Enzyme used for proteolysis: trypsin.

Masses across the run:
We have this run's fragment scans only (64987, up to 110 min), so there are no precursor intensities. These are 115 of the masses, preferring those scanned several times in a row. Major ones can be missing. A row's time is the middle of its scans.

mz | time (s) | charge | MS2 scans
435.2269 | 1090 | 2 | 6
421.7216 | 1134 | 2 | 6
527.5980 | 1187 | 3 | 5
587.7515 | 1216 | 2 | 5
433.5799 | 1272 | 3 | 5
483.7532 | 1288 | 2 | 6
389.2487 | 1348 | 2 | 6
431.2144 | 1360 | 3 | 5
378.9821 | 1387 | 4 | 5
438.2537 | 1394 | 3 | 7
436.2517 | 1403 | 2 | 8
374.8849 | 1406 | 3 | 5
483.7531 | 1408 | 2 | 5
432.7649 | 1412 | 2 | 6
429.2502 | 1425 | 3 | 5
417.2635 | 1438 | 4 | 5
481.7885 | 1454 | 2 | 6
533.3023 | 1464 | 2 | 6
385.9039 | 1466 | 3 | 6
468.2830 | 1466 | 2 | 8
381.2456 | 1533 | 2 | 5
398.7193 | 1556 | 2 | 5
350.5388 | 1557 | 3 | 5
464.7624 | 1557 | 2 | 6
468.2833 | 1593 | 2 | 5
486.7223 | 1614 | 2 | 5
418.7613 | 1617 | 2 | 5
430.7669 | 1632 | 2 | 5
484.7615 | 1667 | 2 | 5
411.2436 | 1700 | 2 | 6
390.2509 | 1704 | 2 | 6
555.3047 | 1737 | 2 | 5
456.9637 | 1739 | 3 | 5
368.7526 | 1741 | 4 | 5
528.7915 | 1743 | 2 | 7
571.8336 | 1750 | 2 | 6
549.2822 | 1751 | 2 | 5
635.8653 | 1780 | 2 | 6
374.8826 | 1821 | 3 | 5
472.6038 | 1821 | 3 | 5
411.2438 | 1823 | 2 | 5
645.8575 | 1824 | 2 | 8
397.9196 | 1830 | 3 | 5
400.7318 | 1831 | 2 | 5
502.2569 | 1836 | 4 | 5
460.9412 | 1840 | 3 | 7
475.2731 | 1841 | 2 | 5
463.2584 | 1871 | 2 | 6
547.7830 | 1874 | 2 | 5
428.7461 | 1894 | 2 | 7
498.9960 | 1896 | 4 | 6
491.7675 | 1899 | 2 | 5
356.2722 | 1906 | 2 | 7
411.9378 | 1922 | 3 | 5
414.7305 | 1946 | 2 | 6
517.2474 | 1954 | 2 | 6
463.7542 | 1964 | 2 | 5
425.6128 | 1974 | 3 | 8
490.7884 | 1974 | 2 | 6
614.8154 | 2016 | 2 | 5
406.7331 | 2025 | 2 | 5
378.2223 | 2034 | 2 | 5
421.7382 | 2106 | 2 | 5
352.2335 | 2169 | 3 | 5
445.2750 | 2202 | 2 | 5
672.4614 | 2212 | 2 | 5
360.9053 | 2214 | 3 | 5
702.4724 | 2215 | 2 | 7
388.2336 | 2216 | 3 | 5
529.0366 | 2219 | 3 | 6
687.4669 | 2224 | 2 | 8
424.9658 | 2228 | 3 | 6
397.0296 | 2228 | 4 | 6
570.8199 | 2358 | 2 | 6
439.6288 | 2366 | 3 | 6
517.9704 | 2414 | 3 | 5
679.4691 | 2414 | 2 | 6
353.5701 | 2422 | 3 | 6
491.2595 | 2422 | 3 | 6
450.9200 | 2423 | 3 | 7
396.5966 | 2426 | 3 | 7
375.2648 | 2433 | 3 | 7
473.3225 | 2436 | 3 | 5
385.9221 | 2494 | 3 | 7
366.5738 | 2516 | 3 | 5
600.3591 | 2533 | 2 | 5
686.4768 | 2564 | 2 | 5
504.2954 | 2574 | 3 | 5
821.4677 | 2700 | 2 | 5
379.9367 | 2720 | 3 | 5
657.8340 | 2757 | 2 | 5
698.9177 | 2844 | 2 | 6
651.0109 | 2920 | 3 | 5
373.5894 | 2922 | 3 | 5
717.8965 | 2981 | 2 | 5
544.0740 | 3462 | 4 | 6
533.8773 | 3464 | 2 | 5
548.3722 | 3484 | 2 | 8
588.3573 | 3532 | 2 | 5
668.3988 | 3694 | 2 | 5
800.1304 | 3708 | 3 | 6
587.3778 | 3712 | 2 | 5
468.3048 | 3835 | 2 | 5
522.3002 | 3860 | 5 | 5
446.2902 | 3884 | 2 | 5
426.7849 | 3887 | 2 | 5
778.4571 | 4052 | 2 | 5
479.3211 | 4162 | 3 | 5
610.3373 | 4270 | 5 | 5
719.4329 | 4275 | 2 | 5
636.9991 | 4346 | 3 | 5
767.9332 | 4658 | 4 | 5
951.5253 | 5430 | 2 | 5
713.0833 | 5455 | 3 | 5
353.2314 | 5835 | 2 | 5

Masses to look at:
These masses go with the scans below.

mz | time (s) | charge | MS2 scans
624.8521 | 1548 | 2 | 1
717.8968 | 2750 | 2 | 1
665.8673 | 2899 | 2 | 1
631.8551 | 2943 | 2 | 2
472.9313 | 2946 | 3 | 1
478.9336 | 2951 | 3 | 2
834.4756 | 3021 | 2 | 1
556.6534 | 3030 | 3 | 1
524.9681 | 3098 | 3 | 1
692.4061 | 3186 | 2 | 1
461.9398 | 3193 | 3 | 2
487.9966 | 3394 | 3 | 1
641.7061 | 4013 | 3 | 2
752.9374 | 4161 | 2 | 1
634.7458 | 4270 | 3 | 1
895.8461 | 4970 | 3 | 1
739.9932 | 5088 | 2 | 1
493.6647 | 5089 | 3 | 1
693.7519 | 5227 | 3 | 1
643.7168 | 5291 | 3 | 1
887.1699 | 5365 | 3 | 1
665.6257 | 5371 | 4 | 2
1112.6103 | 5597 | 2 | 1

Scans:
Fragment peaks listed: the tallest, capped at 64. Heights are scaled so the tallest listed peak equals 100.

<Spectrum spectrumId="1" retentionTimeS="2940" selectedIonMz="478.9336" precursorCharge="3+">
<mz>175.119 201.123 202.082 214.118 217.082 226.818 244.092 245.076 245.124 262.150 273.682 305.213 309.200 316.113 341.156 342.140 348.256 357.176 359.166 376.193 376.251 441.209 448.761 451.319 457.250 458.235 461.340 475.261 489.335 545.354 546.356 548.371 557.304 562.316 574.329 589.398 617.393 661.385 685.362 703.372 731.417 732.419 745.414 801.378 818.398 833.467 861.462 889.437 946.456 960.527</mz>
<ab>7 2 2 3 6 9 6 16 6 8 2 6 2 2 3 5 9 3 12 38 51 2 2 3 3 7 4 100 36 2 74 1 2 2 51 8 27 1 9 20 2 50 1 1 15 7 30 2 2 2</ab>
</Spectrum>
Peak labels: 175.119 [y(1)]; 262.150 [y(2)]; 376.193 [y(3)]; 475.261 [y(4)]; 574.329 [y(5)]; 703.372 [y(6)]; 818.398 [y(7)]; 889.437 [y(8)]; 946.456 [y(9)]; 376.251 [b(1)]; 489.335 [b(2)]; 546.356 [b(3)]; 617.393 [b(4)]; 732.419 [b(5)]; 861.462 [b(6)]; 960.527 [b(7)]; 245.124 [y(2)-17]; 359.166 [y(3)-17]; 457.250 [y(4)-18]; 458.235 [y(4)-17]; 557.304 [y(5)-17]; 685.362 [y(6)-18]; 801.378 [y(7)-17]; 348.256 [a(1)]; 461.340 [a(2)]; 589.398 [a(4)]; 833.467 [a(6)]; 202.082 [int. NS]; 214.118 [int. VN]; 217.082 [int. DE-28]; 244.092 [int. GAD]; 245.076 [int. DE]; 316.113 [int. ADE]; 357.176 [int. LGAD]; 305.213 [cleaved tag]
Candidates:
- (tmtpro)-ALGADEVVNSR (99%)

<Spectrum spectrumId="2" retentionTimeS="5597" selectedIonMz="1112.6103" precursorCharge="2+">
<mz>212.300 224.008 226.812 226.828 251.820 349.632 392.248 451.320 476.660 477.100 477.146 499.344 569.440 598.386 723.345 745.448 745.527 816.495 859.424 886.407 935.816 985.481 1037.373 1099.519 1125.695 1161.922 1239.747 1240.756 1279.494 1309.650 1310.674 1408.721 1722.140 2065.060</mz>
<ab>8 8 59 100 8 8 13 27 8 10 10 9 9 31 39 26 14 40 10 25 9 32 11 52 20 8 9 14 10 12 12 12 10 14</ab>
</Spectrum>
Peak labels: 451.320 [y(1)]; 598.386 [y(2)]; 745.448 [y(3)]; 816.495 [y(4)]; 1125.695 [y(7)]; 1239.747 [y(8)]; 392.248 [b(1)]; 723.345 [b(4)]; 886.407 [b(5)]; 985.481 [b(6)]; 1099.519 [b(7)]; 1309.650 [b(9)]; 1408.721 [b(10)]; 1240.756 [y(8) 13C]
Candidates:
- (tmtpro)-SSEDYVNPLVAFFK(tmtpro) (99%)

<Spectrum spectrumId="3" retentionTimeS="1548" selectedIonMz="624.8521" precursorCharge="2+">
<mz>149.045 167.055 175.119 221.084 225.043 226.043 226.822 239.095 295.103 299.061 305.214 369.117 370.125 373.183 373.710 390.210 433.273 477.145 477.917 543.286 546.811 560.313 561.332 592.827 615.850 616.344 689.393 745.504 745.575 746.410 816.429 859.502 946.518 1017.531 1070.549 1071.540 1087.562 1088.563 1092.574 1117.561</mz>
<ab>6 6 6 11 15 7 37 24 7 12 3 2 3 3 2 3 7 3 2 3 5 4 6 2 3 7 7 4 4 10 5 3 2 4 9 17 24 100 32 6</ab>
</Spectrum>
Peak labels: 175.119 [y(1)]; 390.210 [y(3)]; 560.313 [y(5)]; 816.429 [y(7)]; 433.273 [b(1)]; 561.332 [b(2)]; 689.393 [b(3)]; 746.410 [b(4)]; 859.502 [b(5)]; 946.518 [b(6)]; 373.183 [y(3)-17]; 543.286 [y(5)-17]; 615.850 [precursor-18^2]; 616.344 [precursor-17^2]; 305.214 [cleaved tag]
Candidates:
- (tmtpro)-QQQGLSQR (99%)

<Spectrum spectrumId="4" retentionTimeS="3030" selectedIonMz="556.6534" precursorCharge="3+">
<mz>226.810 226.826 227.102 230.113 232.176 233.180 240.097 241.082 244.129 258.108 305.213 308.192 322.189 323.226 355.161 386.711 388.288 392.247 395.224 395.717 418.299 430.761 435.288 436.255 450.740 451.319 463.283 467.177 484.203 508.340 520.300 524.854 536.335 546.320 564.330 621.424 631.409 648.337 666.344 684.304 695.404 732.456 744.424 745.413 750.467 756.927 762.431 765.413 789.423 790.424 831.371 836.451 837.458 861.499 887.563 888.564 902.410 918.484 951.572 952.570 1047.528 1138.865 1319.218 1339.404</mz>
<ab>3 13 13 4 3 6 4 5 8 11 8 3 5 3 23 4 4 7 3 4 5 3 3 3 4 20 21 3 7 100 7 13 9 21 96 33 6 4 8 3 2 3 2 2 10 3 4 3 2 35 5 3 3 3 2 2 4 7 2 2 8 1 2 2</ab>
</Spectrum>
Peak labels: 451.319 [y(1)]; 508.340 [y(2)]; 621.424 [y(3)]; 750.467 [y(4)]; 392.247 [b(1)]; 463.283 [b(2)]; 564.330 [b(3)]; 790.424 [b(5)]; 918.484 [b(6)]; 1047.528 [b(7)]; 732.456 [y(4)-18]; 861.499 [y(5)-17]; 430.761 [y(5)-18^2]; 546.320 [b(3)-18]; 435.288 [a(2)]; 536.335 [a(3)]; 762.431 [a(5)]; 227.102 [int. PE]; 230.113 [int. EQ-28]; 240.097 [int. EQ-18]; 258.108 [int. EQ]; 355.161 [int. PEQ]; 484.203 [int. PEQE]; 305.213 [cleaved tag]
Candidates:
- (tmtpro)-SATPEQELGK(tmtpro) (99%)
Probable second peptide in the scan: (tmtpro)-METVAFEHENR (3+, m/z 556.28): 666.344 [b(3)]; 684.304 [y(5)]; 765.413 [b(4)]; 831.371 [y(6)]; 836.451 [b(5)]; 902.410 [y(7)]

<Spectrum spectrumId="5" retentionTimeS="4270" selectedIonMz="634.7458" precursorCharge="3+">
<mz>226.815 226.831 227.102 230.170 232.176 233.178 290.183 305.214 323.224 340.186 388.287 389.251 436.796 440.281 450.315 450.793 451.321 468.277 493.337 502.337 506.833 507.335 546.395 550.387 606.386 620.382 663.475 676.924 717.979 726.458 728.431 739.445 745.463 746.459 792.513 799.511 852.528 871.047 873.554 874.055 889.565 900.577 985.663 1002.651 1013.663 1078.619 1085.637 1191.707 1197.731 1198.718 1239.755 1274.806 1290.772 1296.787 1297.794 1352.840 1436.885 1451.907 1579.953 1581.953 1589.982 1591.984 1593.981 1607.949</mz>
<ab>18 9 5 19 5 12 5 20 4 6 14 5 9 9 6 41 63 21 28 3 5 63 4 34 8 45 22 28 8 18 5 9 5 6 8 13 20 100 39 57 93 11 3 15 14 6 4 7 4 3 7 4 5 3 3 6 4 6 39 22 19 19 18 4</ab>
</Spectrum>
Peak labels: 451.321 [y(1)]; 550.387 [y(2)]; 663.475 [y(3)]; 792.513 [y(4)]; 889.565 [y(5)]; 1002.651 [y(6)]; 717.979 [y(7)^2]; 468.277 [b(1)]; 900.577 [b(2)]; 450.793 [b(2)^2]; 1013.663 [b(3)]; 507.335 [b(3)^2]; 1239.755 [b(5)]; 620.382 [b(5)^2]; 1352.840 [b(6)]; 676.924 [b(6)^2]; 1451.907 [b(7)]; 726.458 [b(7)^2]; 440.281 [a(1)]; 985.663 [a(3)]; 227.102 [int. PE]; 340.186 [int. LPE]; 546.395 [int. K(tmtpro)L]; 305.214 [cleaved tag]
Candidates:
- (tmtpro)-YK(tmtpro)LPEIVK(tmtpro) (99%)

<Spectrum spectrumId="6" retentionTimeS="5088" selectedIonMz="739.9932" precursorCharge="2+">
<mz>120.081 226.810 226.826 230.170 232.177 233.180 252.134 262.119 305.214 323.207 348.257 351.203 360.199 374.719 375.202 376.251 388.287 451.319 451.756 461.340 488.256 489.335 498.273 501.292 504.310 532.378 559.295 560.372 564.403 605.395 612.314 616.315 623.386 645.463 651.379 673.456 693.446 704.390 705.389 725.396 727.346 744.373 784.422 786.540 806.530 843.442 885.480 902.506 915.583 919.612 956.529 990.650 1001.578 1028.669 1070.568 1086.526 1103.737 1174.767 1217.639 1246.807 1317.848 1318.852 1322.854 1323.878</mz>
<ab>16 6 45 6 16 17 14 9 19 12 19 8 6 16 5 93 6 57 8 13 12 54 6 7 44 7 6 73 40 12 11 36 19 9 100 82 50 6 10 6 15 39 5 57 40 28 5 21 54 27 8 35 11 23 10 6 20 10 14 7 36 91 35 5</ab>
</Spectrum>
Peak labels: 451.319 [y(1)]; 564.403 [y(2)]; 693.446 [y(3)]; 806.530 [y(4)]; 919.612 [y(5)]; 990.650 [y(6)]; 1103.737 [y(7)]; 376.251 [b(1)]; 489.335 [b(2)]; 560.372 [b(3)]; 673.456 [b(4)]; 786.540 [b(5)]; 915.583 [b(6)]; 1028.669 [b(7)]; 348.257 [a(1)]; 461.340 [a(2)]; 532.378 [a(3)]; 645.463 [a(4)]; 305.214 [cleaved tag]
Candidates:
- (tmtpro)-AIALIELK(tmtpro) (99%)
Probable second peptide in the scan: (tmtpro)-AQFPPGVFNLVQGAGAAGGR (3+, m/z 740.07): 360.199 [y(4)]; 488.256 [y(6)]; 504.310 [b(2)]; 559.295 [y(7)]; 616.315 [y(8)]; 651.379 [b(3)]; 744.373 [y(9)]; 843.442 [y(10)]; 902.506 [b(6)]; 956.529 [y(11)]; 1001.578 [b(7)]; 1070.568 [y(12)]; 1217.639 [y(13)]

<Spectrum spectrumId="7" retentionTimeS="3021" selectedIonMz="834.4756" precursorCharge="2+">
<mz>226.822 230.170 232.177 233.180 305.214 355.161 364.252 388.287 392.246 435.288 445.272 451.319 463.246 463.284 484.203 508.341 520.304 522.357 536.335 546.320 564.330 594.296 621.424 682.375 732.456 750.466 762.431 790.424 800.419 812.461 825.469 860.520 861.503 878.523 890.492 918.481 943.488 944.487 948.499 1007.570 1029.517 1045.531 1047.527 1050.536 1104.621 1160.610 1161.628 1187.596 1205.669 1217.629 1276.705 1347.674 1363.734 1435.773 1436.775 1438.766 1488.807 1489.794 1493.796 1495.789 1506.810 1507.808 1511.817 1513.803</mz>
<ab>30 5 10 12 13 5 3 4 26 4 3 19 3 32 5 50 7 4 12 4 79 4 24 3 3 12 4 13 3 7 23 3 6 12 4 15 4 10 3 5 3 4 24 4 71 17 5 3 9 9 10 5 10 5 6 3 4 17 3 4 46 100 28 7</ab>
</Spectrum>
The same neutral mass as scan 4, at another charge and at about the same time. Recurring here: that scan's b(3), b(5), b(6), b(7), y(1), y(2), y(3) and y(4).
Peak labels: 451.319 [y(1)]; 508.341 [y(2)]; 621.424 [y(3)]; 750.466 [y(4)]; 878.523 [y(5)]; 1007.570 [y(6)]; 1104.621 [y(7)]; 1205.669 [y(8)]; 1276.705 [y(9)]; 392.246 [b(1)]; 463.284 [b(2)]; 564.330 [b(3)]; 790.424 [b(5)]; 918.481 [b(6)]; 1047.527 [b(7)]; 1160.610 [b(8)]; 1217.629 [b(9)]; 732.456 [y(4)-18]; 860.520 [y(5)-18]; 861.503 [y(5)-17]; 445.272 [b(2)-18]; 546.320 [b(3)-18]; 1029.517 [b(7)-18]; 364.252 [a(1)]; 435.288 [a(2)]; 536.335 [a(3)]; 762.431 [a(5)]; 890.492 [a(6)]; 825.469 [precursor-18^2]; 355.161 [int. PEQ]; 484.203 [int. PEQE]; 305.214 [cleaved tag]
Candidates:
- (tmtpro)-SATPEQELGK(tmtpro) (99%)

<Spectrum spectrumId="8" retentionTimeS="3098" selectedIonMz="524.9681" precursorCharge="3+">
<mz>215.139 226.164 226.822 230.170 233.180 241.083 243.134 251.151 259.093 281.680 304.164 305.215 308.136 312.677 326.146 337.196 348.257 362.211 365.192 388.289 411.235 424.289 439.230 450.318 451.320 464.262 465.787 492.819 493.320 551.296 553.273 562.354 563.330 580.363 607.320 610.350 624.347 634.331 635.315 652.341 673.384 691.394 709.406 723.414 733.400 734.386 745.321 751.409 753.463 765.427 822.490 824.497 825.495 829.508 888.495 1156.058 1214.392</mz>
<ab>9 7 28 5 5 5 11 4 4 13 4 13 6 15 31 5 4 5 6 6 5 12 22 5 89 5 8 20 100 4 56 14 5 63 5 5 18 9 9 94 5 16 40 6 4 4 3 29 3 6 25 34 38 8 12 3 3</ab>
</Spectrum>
Peak labels: 451.320 [y(1)]; 226.164 [y(1)^2]; 580.363 [y(2)]; 709.406 [y(3)]; 822.490 [y(4)]; 326.146 [b(3)]; 439.230 [b(4)]; 553.273 [b(5)]; 652.341 [b(6)]; 751.409 [b(7)]; 562.354 [y(2)-18]; 281.680 [y(2)-18^2]; 691.394 [y(3)-18]; 308.136 [b(3)-18]; 634.331 [b(6)-18]; 635.315 [b(6)-17]; 733.400 [b(7)-18]; 734.386 [b(7)-17]; 411.235 [a(4)]; 624.347 [a(6)]; 723.414 [a(7)]; 215.139 [int. LE-28]; 241.083 [int. EE-18]; 243.134 [int. LE]; 251.151 [int. HI]; 259.093 [int. EE]; 365.192 [int. HIN]; 464.262 [int. HINV]; 305.215 [cleaved tag]
Candidates:
- TSHINVVLEEK(tmtpro) (99%)

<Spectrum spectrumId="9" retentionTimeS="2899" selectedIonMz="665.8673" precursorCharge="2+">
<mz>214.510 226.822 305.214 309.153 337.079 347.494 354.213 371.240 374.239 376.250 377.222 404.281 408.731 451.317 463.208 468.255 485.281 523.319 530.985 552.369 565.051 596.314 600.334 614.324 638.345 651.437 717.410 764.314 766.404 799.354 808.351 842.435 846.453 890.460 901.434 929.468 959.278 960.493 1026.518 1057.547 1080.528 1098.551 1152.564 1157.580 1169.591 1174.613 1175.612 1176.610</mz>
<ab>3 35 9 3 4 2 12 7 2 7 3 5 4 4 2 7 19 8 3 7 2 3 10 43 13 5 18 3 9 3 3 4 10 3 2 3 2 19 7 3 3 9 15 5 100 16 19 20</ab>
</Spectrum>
Peak labels: 371.240 [y(3)]; 485.281 [y(4)]; 614.324 [y(5)]; 842.435 [y(7)]; 929.468 [y(8)]; 717.410 [b(4)]; 846.453 [b(5)]; 960.493 [b(6)]; 1057.547 [b(7)]; 354.213 [y(3)-17]; 468.255 [y(4)-17]; 596.314 [y(5)-18]; 305.214 [cleaved tag]
Candidates:
- (tmtpro)-PSLDENPVR (99%)

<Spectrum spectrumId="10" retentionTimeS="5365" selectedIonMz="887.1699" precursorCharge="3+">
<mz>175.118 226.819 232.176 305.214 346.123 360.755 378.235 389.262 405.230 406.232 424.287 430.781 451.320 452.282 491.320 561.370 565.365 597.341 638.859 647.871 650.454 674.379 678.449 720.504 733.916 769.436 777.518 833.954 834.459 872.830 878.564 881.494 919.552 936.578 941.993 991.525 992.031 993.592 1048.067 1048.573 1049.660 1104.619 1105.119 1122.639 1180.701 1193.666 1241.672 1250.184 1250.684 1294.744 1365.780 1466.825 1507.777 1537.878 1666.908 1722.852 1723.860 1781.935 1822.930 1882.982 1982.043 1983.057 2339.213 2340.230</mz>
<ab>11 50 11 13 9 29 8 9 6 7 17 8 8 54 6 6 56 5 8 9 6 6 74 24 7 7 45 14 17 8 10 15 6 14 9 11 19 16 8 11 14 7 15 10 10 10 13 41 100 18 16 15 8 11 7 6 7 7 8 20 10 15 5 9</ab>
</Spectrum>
Peak labels: 175.118 [y(1)]; 720.504 [y(3)]; 360.755 [y(3)^2]; 936.578 [y(5)]; 1049.660 [y(6)]; 1180.701 [y(7)]; 647.871 [y(8)^2]; 1466.825 [y(10)]; 733.916 [y(10)^2]; 1537.878 [y(11)]; 769.436 [y(11)^2]; 1666.908 [y(12)]; 833.954 [y(12)^2]; 1781.935 [y(13)]; 1882.982 [y(14)]; 941.993 [y(14)^2]; 1982.043 [y(15)]; 991.525 [y(15)^2]; 1048.067 [y(16)^2]; 1104.619 [y(17)^2]; 452.282 [b(1)]; 565.365 [b(2)]; 678.449 [b(3)]; 777.518 [b(4)]; 878.564 [b(5)]; 993.592 [b(6)]; 1122.639 [b(7)]; 1193.666 [b(8)]; 919.552 [y(5)-17]; 424.287 [a(1)]; 650.454 [a(3)]; 881.494 [precursor-17^3]; 346.123 [int. TDE]; 305.214 [cleaved tag]; 834.459 [y(12)^2 13C]; 992.031 [y(15)^2 13C]; 1048.573 [y(16)^2 13C]; 1105.119 [y(17)^2 13C]; 1983.057 [y(15) 13C]
Candidates:
- (tmtpro)-FLIVTDEATANMLTDK(tmtpro)LR (99%)

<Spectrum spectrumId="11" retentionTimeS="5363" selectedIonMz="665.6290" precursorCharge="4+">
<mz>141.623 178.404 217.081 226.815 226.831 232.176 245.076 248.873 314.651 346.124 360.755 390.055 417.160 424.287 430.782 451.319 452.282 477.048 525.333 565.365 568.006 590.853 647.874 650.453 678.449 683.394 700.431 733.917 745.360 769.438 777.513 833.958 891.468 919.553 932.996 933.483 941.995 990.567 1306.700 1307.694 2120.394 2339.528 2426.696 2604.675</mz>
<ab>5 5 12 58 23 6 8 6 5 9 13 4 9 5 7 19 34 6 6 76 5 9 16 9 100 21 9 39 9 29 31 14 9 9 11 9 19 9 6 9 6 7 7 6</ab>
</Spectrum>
The same neutral mass as scan 10, in a different charge state and at about the same time. The peaks in common include that scan's b(3), b(4), y(3)^2, y(8)^2, y(10)^2, y(11)^2, y(12)^2 and y(14)^2.
Peak labels: 360.755 [y(3)^2]; 525.333 [y(6)^2]; 590.853 [y(7)^2]; 647.874 [y(8)^2]; 683.394 [y(9)^2]; 733.917 [y(10)^2]; 769.438 [y(11)^2]; 833.958 [y(12)^2]; 891.468 [y(13)^2]; 941.995 [y(14)^2]; 452.282 [b(1)]; 565.365 [b(2)]; 678.449 [b(3)]; 777.513 [b(4)]; 919.553 [y(5)-17]; 932.996 [y(14)-18^2]; 933.483 [y(14)-17^2]; 424.287 [a(1)]; 650.453 [a(3)]; 217.081 [int. TD]; 245.076 [int. DE]; 346.124 [int. TDE]; 417.160 [int. TDEA]
Candidates:
- (tmtpro)-FLIVTDEATANMLTDK(tmtpro)LR (99%)

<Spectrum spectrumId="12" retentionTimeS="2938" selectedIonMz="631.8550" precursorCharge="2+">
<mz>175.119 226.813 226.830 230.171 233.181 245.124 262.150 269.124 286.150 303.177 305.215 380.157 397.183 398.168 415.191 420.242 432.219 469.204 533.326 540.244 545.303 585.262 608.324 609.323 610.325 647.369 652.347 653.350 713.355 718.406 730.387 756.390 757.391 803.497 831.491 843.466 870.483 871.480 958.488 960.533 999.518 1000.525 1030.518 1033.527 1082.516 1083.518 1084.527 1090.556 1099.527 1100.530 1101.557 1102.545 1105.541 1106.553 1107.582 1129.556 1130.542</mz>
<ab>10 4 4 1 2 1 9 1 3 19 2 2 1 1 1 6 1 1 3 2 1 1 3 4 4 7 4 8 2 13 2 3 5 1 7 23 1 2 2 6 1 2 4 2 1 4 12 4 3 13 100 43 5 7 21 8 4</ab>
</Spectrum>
Peak labels: 175.119 [y(1)]; 303.177 [y(2)]; 432.219 [y(3)]; 545.303 [y(4)]; 730.387 [y(6)]; 843.466 [y(7)]; 420.242 [b(1)]; 533.326 [b(2)]; 647.369 [b(3)]; 718.406 [b(4)]; 831.491 [b(5)]; 960.533 [b(6)]; 286.150 [y(2)-17]; 415.191 [y(3)-17]; 713.355 [y(6)-17]; 803.497 [a(5)]; 305.215 [cleaved tag]
Candidates:
- (tmtpro)-DLNAIEQR (99%)

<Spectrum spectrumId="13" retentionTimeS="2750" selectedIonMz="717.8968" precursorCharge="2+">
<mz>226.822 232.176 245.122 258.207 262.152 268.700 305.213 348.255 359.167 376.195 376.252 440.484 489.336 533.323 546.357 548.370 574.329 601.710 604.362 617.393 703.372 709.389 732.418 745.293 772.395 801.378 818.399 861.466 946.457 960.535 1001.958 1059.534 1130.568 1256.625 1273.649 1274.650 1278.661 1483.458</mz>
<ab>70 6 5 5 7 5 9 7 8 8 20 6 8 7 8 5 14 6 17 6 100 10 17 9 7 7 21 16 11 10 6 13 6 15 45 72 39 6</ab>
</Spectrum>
Same neutral mass as scan 1, in a different charge state, but 3 min earlier. Shared peaks include that scan's b(6), b(7), y(2), y(3), y(5), y(6), y(7) and y(9).
Peak labels: 262.152 [y(2)]; 376.195 [y(3)]; 574.329 [y(5)]; 703.372 [y(6)]; 818.399 [y(7)]; 946.457 [y(9)]; 1059.534 [y(10)]; 376.252 [b(1)]; 489.336 [b(2)]; 546.357 [b(3)]; 617.393 [b(4)]; 732.418 [b(5)]; 861.466 [b(6)]; 960.535 [b(7)]; 245.122 [y(2)-17]; 359.167 [y(3)-17]; 801.378 [y(7)-17]; 348.255 [a(1)]; 709.389 [precursor-17^2]; 305.213 [cleaved tag]
Candidates:
- (tmtpro)-ALGADEVVNSR (99%)

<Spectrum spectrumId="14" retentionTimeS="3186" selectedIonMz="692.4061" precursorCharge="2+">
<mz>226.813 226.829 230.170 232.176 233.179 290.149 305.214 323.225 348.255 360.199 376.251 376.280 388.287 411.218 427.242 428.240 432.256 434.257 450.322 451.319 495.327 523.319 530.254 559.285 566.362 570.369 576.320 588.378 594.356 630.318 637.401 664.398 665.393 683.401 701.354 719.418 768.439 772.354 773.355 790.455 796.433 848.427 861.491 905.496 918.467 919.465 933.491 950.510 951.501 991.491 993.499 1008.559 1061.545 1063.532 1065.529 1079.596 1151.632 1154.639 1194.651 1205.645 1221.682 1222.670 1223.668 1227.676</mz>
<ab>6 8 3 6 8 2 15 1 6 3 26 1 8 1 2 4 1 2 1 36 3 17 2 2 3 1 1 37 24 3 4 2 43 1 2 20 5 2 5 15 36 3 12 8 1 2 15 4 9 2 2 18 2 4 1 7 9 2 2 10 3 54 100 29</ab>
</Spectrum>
Peak labels: 451.319 [y(1)]; 588.378 [y(2)]; 719.418 [y(3)]; 790.455 [y(4)]; 861.491 [y(5)]; 1008.559 [y(6)]; 376.251 [b(1)]; 523.319 [b(2)]; 594.356 [b(3)]; 665.393 [b(4)]; 796.433 [b(5)]; 933.491 [b(6)]; 570.369 [y(2)-18]; 348.255 [a(1)]; 495.327 [a(2)]; 566.362 [a(3)]; 637.401 [a(4)]; 768.439 [a(5)]; 905.496 [a(6)]; 683.401 [precursor-18^2]; 290.149 [int. FAA]; 305.214 [cleaved tag]
Candidates:
- (tmtpro)-AFAAMHK(tmtpro) (99%)

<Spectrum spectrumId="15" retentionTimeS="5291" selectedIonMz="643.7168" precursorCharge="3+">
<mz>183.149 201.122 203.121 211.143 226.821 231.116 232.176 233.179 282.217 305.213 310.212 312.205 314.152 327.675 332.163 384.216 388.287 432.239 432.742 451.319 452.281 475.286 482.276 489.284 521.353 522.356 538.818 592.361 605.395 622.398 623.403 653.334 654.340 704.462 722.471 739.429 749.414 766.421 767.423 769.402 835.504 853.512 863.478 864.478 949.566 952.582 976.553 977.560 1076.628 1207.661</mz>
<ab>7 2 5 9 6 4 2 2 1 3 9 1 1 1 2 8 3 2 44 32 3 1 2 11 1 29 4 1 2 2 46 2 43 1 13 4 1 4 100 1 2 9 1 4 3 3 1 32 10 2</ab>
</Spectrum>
Peak labels: 451.319 [y(1)]; 522.356 [y(2)]; 623.403 [y(3)]; 312.205 [y(3)^2]; 722.471 [y(4)]; 853.512 [y(5)]; 952.582 [y(6)]; 739.429 [y(11)^2]; 452.281 [b(1)]; 654.340 [b(3)]; 767.423 [b(4)]; 864.478 [b(5)]; 977.560 [b(6)]; 1076.628 [b(7)]; 1207.661 [b(8)]; 605.395 [y(3)-18]; 704.462 [y(4)-18]; 835.504 [y(5)-18]; 749.414 [b(4)-18]; 949.566 [a(6)]; 183.149 [int. IP-28]; 201.122 [int. VT]; 203.121 [int. VM-28]; 211.143 [int. IP]; 231.116 [int. VM]; 310.212 [int. PIV]; 314.152 [int. MVT-18]; 332.163 [int. MVT]; 305.213 [cleaved tag]
Candidates:
- (tmtpro)-FSDIPIVMVTAK(tmtpro) (99%)

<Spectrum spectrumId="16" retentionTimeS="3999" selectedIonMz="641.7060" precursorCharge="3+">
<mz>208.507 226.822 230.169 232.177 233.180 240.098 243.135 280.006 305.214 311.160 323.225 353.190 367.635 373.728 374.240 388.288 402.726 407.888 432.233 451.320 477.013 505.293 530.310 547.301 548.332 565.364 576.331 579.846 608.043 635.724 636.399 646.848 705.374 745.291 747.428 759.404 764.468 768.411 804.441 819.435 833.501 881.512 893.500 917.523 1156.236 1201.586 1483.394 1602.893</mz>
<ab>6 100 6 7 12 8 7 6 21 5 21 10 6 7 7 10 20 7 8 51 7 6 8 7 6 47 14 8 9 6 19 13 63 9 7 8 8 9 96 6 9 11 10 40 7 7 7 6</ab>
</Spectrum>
Peak labels: 451.320 [y(1)]; 565.364 [y(2)]; 636.399 [y(3)]; 893.500 [y(5)]; 505.293 [b(2)]; 576.331 [b(3)]; 705.374 [b(4)]; 804.441 [b(5)]; 917.523 [b(6)]; 747.428 [y(4)-17]; 548.332 [a(3)]; 243.135 [int. IE]; 305.214 [cleaved tag]
Candidates:
- (tmtpro)-AEAQ(deam)VIIEQANK(tmtpro) (99%)

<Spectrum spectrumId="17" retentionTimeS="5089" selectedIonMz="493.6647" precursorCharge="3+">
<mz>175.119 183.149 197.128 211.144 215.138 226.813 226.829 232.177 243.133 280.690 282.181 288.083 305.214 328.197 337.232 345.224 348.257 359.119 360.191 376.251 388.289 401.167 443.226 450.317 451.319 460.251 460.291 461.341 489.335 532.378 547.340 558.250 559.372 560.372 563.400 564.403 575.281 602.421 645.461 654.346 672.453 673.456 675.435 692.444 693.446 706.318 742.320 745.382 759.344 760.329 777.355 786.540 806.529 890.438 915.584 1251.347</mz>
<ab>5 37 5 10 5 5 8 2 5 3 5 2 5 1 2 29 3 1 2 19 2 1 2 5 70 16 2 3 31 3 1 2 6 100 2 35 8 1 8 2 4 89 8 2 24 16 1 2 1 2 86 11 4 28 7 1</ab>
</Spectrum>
Same neutral mass as scan 6, at another charge and at about the same time. Recurring here: scan 6's b(3), b(4), b(5), b(6), y(1), y(2), y(3) and y(4).
Peak labels: 451.319 [y(1)]; 564.403 [y(2)]; 693.446 [y(3)]; 806.529 [y(4)]; 376.251 [b(1)]; 489.335 [b(2)]; 560.372 [b(3)]; 673.456 [b(4)]; 786.540 [b(5)]; 915.584 [b(6)]; 675.435 [y(3)-18]; 348.257 [a(1)]; 461.341 [a(2)]; 532.378 [a(3)]; 645.461 [a(4)]; 215.138 [int. IE-28]; 243.133 [int. IE]; 305.214 [cleaved tag]
Candidates:
- (tmtpro)-AIALIELK(tmtpro) (99%)

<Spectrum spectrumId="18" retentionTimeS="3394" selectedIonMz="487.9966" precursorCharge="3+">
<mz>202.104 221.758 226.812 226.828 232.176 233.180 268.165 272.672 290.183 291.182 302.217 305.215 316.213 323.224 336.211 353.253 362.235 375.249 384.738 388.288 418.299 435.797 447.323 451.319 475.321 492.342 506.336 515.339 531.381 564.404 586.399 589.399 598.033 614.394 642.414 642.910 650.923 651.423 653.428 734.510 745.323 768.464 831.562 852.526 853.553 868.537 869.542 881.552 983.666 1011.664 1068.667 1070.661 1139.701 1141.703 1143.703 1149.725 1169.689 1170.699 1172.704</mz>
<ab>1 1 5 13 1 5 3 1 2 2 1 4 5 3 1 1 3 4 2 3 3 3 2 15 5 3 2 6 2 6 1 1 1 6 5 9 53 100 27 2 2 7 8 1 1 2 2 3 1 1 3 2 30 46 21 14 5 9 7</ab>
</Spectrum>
Peak labels: 451.319 [y(1)]; 564.404 [y(2)]; 734.510 [y(4)]; 831.562 [y(5)]; 362.235 [b(1)]; 475.321 [b(2)]; 316.213 [b(3)^2]; 1011.664 [b(7)]; 506.336 [b(7)^2]; 614.394 [b(3)-17]; 768.464 [b(5)-17]; 384.738 [b(5)-17^2]; 881.552 [b(6)-17]; 447.323 [a(2)]; 983.666 [a(7)]; 305.215 [cleaved tag]
Candidates:
- (tmtpro)-GLRPGLLK(tmtpro) (85%)

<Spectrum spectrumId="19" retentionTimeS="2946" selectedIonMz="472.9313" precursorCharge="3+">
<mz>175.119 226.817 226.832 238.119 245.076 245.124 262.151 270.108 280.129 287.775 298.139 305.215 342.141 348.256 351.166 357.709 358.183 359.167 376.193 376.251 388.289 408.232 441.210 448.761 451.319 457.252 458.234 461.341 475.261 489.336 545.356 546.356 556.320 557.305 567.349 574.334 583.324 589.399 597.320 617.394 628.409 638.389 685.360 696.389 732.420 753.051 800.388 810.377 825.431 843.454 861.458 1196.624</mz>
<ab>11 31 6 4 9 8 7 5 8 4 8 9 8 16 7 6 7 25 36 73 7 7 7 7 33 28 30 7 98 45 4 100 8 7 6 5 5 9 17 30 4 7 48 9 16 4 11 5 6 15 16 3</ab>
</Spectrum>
Against scan 1, this peptide measures about 18.01 Da lighter. Recurring here: that scan's b(3), b(4), b(5), y(1), y(2), y(3), y(4) and y(5). Moved by the same mass: scan 1's b(6) to 843.454, y(6) to 685.360, y(7) to 800.388.
Peak labels: 175.119 [y(1)]; 262.151 [y(2)]; 376.193 [y(3)]; 475.261 [y(4)]; 574.334 [y(5)]; 685.360 [y(6)]; 800.388 [y(7)]; 376.251 [b(1)]; 489.336 [b(2)]; 546.356 [b(3)]; 617.394 [b(4)]; 732.420 [b(5)]; 843.454 [b(6)]; 245.124 [y(2)-17]; 358.183 [y(3)-18]; 359.167 [y(3)-17]; 457.252 [y(4)-18]; 458.234 [y(4)-17]; 556.320 [y(5)-18]; 557.305 [y(5)-17]; 348.256 [a(1)]; 461.341 [a(2)]; 589.399 [a(4)]; 305.215 [cleaved tag]
Candidates:
- (tmtpro)-ALGADE(-h2o)VVNSR (90%)

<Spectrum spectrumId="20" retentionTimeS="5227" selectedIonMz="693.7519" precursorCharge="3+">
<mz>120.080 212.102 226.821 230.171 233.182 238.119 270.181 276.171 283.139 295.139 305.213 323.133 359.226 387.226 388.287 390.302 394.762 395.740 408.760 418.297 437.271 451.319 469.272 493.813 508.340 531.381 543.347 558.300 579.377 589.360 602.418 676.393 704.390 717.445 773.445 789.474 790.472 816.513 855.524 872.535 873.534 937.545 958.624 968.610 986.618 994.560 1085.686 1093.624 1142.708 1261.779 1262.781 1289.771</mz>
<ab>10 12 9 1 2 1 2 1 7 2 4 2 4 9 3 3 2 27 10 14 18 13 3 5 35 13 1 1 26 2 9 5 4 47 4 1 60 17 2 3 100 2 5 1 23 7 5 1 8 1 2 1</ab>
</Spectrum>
Peak labels: 451.319 [y(1)]; 508.340 [y(2)]; 579.377 [y(3)]; 790.472 [y(5)]; 395.740 [y(5)^2]; 937.545 [y(6)]; 469.272 [y(6)^2]; 994.560 [y(7)]; 1093.624 [y(8)]; 418.297 [b(1)]; 531.381 [b(2)]; 602.418 [b(3)]; 717.445 [b(4)]; 816.513 [b(5)]; 873.534 [b(6)]; 986.618 [b(7)]; 1085.686 [b(8)]; 1142.708 [b(9)]; 1289.771 [b(10)]; 676.393 [y(4)-17]; 773.445 [y(5)-17]; 387.226 [y(5)-17^2]; 855.524 [b(6)-18]; 968.610 [b(7)-18]; 390.302 [a(1)]; 958.624 [a(7)]; 1261.779 [a(10)]; 212.102 [int. PN]; 270.181 [int. VGI]; 283.139 [int. PNA]; 120.080 [imm F]; 305.213 [cleaved tag]; 1262.781 [a(10) 13C]
Candidates:
- (tmtpro)-LIADVGIVGFPNAGK(tmtpro) (99%)

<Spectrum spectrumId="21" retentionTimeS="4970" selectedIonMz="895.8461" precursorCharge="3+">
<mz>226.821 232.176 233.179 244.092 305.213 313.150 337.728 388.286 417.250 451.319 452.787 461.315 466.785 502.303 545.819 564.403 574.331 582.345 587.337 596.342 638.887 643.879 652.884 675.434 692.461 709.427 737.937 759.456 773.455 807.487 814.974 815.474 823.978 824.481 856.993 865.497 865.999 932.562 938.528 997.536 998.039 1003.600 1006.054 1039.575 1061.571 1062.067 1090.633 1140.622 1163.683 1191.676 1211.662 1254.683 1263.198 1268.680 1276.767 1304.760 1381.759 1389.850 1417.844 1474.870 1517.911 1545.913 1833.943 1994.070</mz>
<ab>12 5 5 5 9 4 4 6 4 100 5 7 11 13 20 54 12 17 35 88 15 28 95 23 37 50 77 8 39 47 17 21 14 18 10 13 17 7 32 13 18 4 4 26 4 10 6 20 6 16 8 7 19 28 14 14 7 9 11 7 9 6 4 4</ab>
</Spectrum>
Peak labels: 451.319 [y(1)]; 564.403 [y(2)]; 692.461 [y(3)]; 807.487 [y(4)]; 938.528 [y(5)]; 1039.575 [y(6)]; 1140.622 [y(7)]; 1211.662 [y(8)]; 1268.680 [y(9)]; 1381.759 [y(10)]; 461.315 [b(1)]; 417.250 [b(4)^2]; 932.562 [b(5)]; 466.785 [b(5)^2]; 1003.600 [b(6)]; 502.303 [b(6)^2]; 1090.633 [b(7)]; 545.819 [b(7)^2]; 1191.676 [b(8)]; 596.342 [b(8)^2]; 1304.760 [b(9)]; 652.884 [b(9)^2]; 1417.844 [b(10)]; 709.427 [b(10)^2]; 1474.870 [b(11)]; 737.937 [b(11)^2]; 1545.913 [b(12)]; 773.455 [b(12)^2]; 823.978 [b(13)^2]; 1994.070 [b(16)]; 997.536 [b(16)^2]; 1061.571 [b(17)^2]; 675.434 [y(3)-17]; 587.337 [b(8)-18^2]; 643.879 [b(9)-18^2]; 814.974 [b(13)-18^2]; 865.497 [b(14)-18^2]; 1163.683 [a(8)]; 1276.767 [a(9)]; 1389.850 [a(10)]; 1517.911 [a(12)]; 244.092 [int. DQ]; 305.213 [cleaved tag]; 815.474 [b(13)-18^2 13C]; 824.481 [b(13)^2 13C]; 865.999 [b(14)-18^2 13C]; 998.039 [b(16)^2 13C]; 1062.067 [b(17)^2 13C]
Candidates:
- (tmtpro)-RQPFVASTLLGATTMDQLK(tmtpro) (99%)

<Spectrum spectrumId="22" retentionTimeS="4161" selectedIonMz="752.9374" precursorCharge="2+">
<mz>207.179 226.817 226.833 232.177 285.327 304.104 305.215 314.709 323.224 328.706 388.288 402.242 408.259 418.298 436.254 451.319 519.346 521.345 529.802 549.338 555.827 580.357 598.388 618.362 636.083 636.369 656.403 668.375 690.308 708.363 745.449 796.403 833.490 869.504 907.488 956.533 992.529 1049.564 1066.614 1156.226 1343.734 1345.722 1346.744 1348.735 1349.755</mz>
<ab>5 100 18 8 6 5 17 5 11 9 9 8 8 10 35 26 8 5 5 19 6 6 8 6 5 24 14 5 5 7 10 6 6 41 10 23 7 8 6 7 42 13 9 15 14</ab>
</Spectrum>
Peak labels: 451.319 [y(1)]; 598.388 [y(2)]; 869.504 [y(5)]; 956.533 [y(6)]; 436.254 [b(1)]; 549.338 [b(2)]; 636.369 [b(3)]; 907.488 [b(6)]; 618.362 [b(3)-18]; 408.259 [a(1)]; 521.345 [a(2)]; 305.215 [cleaved tag]
Candidates:
- (tmtpro)-MISPSSFK(tmtpro) (65%)

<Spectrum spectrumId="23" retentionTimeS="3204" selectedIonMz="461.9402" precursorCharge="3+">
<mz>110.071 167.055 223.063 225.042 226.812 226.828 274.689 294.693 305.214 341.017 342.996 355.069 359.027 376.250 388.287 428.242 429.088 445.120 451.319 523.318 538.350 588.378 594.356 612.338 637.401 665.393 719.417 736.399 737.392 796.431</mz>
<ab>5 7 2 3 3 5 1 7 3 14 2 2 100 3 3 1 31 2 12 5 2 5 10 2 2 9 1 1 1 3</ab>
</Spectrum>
Same neutral mass as scan 14, in a different charge state and at about the same time. The peaks in common include that scan's b(1), b(2), b(3), b(4), b(5), y(1), y(2) and y(3).
Peak labels: 451.319 [y(1)]; 588.378 [y(2)]; 294.693 [y(2)^2]; 719.417 [y(3)]; 376.250 [b(1)]; 523.318 [b(2)]; 594.356 [b(3)]; 665.393 [b(4)]; 796.431 [b(5)]; 637.401 [a(4)]; 110.071 [imm H]; 305.214 [cleaved tag]
Candidates:
- (tmtpro)-AFAAMHK(tmtpro) (99%)

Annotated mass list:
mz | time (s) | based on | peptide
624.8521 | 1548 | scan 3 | (tmtpro)-QQQGLSQR
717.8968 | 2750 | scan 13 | (tmtpro)-ALGADEVVNSR
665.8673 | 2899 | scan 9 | (tmtpro)-PSLDENPVR
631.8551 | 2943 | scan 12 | (tmtpro)-DLNAIEQR
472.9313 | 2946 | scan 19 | (tmtpro)-ALGADE(-h2o)VVNSR
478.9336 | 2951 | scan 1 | (tmtpro)-ALGADEVVNSR
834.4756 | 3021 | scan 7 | (tmtpro)-SATPEQELGK(tmtpro)
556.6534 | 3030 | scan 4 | (tmtpro)-SATPEQELGK(tmtpro)
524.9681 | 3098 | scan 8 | TSHINVVLEEK(tmtpro)
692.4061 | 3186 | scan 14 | (tmtpro)-AFAAMHK(tmtpro)
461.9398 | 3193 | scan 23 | (tmtpro)-AFAAMHK(tmtpro)
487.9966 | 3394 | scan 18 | (tmtpro)-GLRPGLLK(tmtpro)
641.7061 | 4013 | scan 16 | (tmtpro)-AEAQ(deam)VIIEQANK(tmtpro)
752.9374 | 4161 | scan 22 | (tmtpro)-MISPSSFK(tmtpro) (uncertain)
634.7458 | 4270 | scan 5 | (tmtpro)-YK(tmtpro)LPEIVK(tmtpro)
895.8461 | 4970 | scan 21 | (tmtpro)-RQPFVASTLLGATTMDQLK(tmtpro)
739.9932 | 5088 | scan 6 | (tmtpro)-AIALIELK(tmtpro)
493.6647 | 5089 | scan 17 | (tmtpro)-AIALIELK(tmtpro)
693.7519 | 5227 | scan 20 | (tmtpro)-LIADVGIVGFPNAGK(tmtpro)
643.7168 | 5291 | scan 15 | (tmtpro)-FSDIPIVMVTAK(tmtpro)
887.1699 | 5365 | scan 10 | (tmtpro)-FLIVTDEATANMLTDK(tmtpro)LR
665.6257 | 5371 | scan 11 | (tmtpro)-FLIVTDEATANMLTDK(tmtpro)LR
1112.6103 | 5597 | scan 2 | (tmtpro)-SSEDYVNPLVAFFK(tmtpro)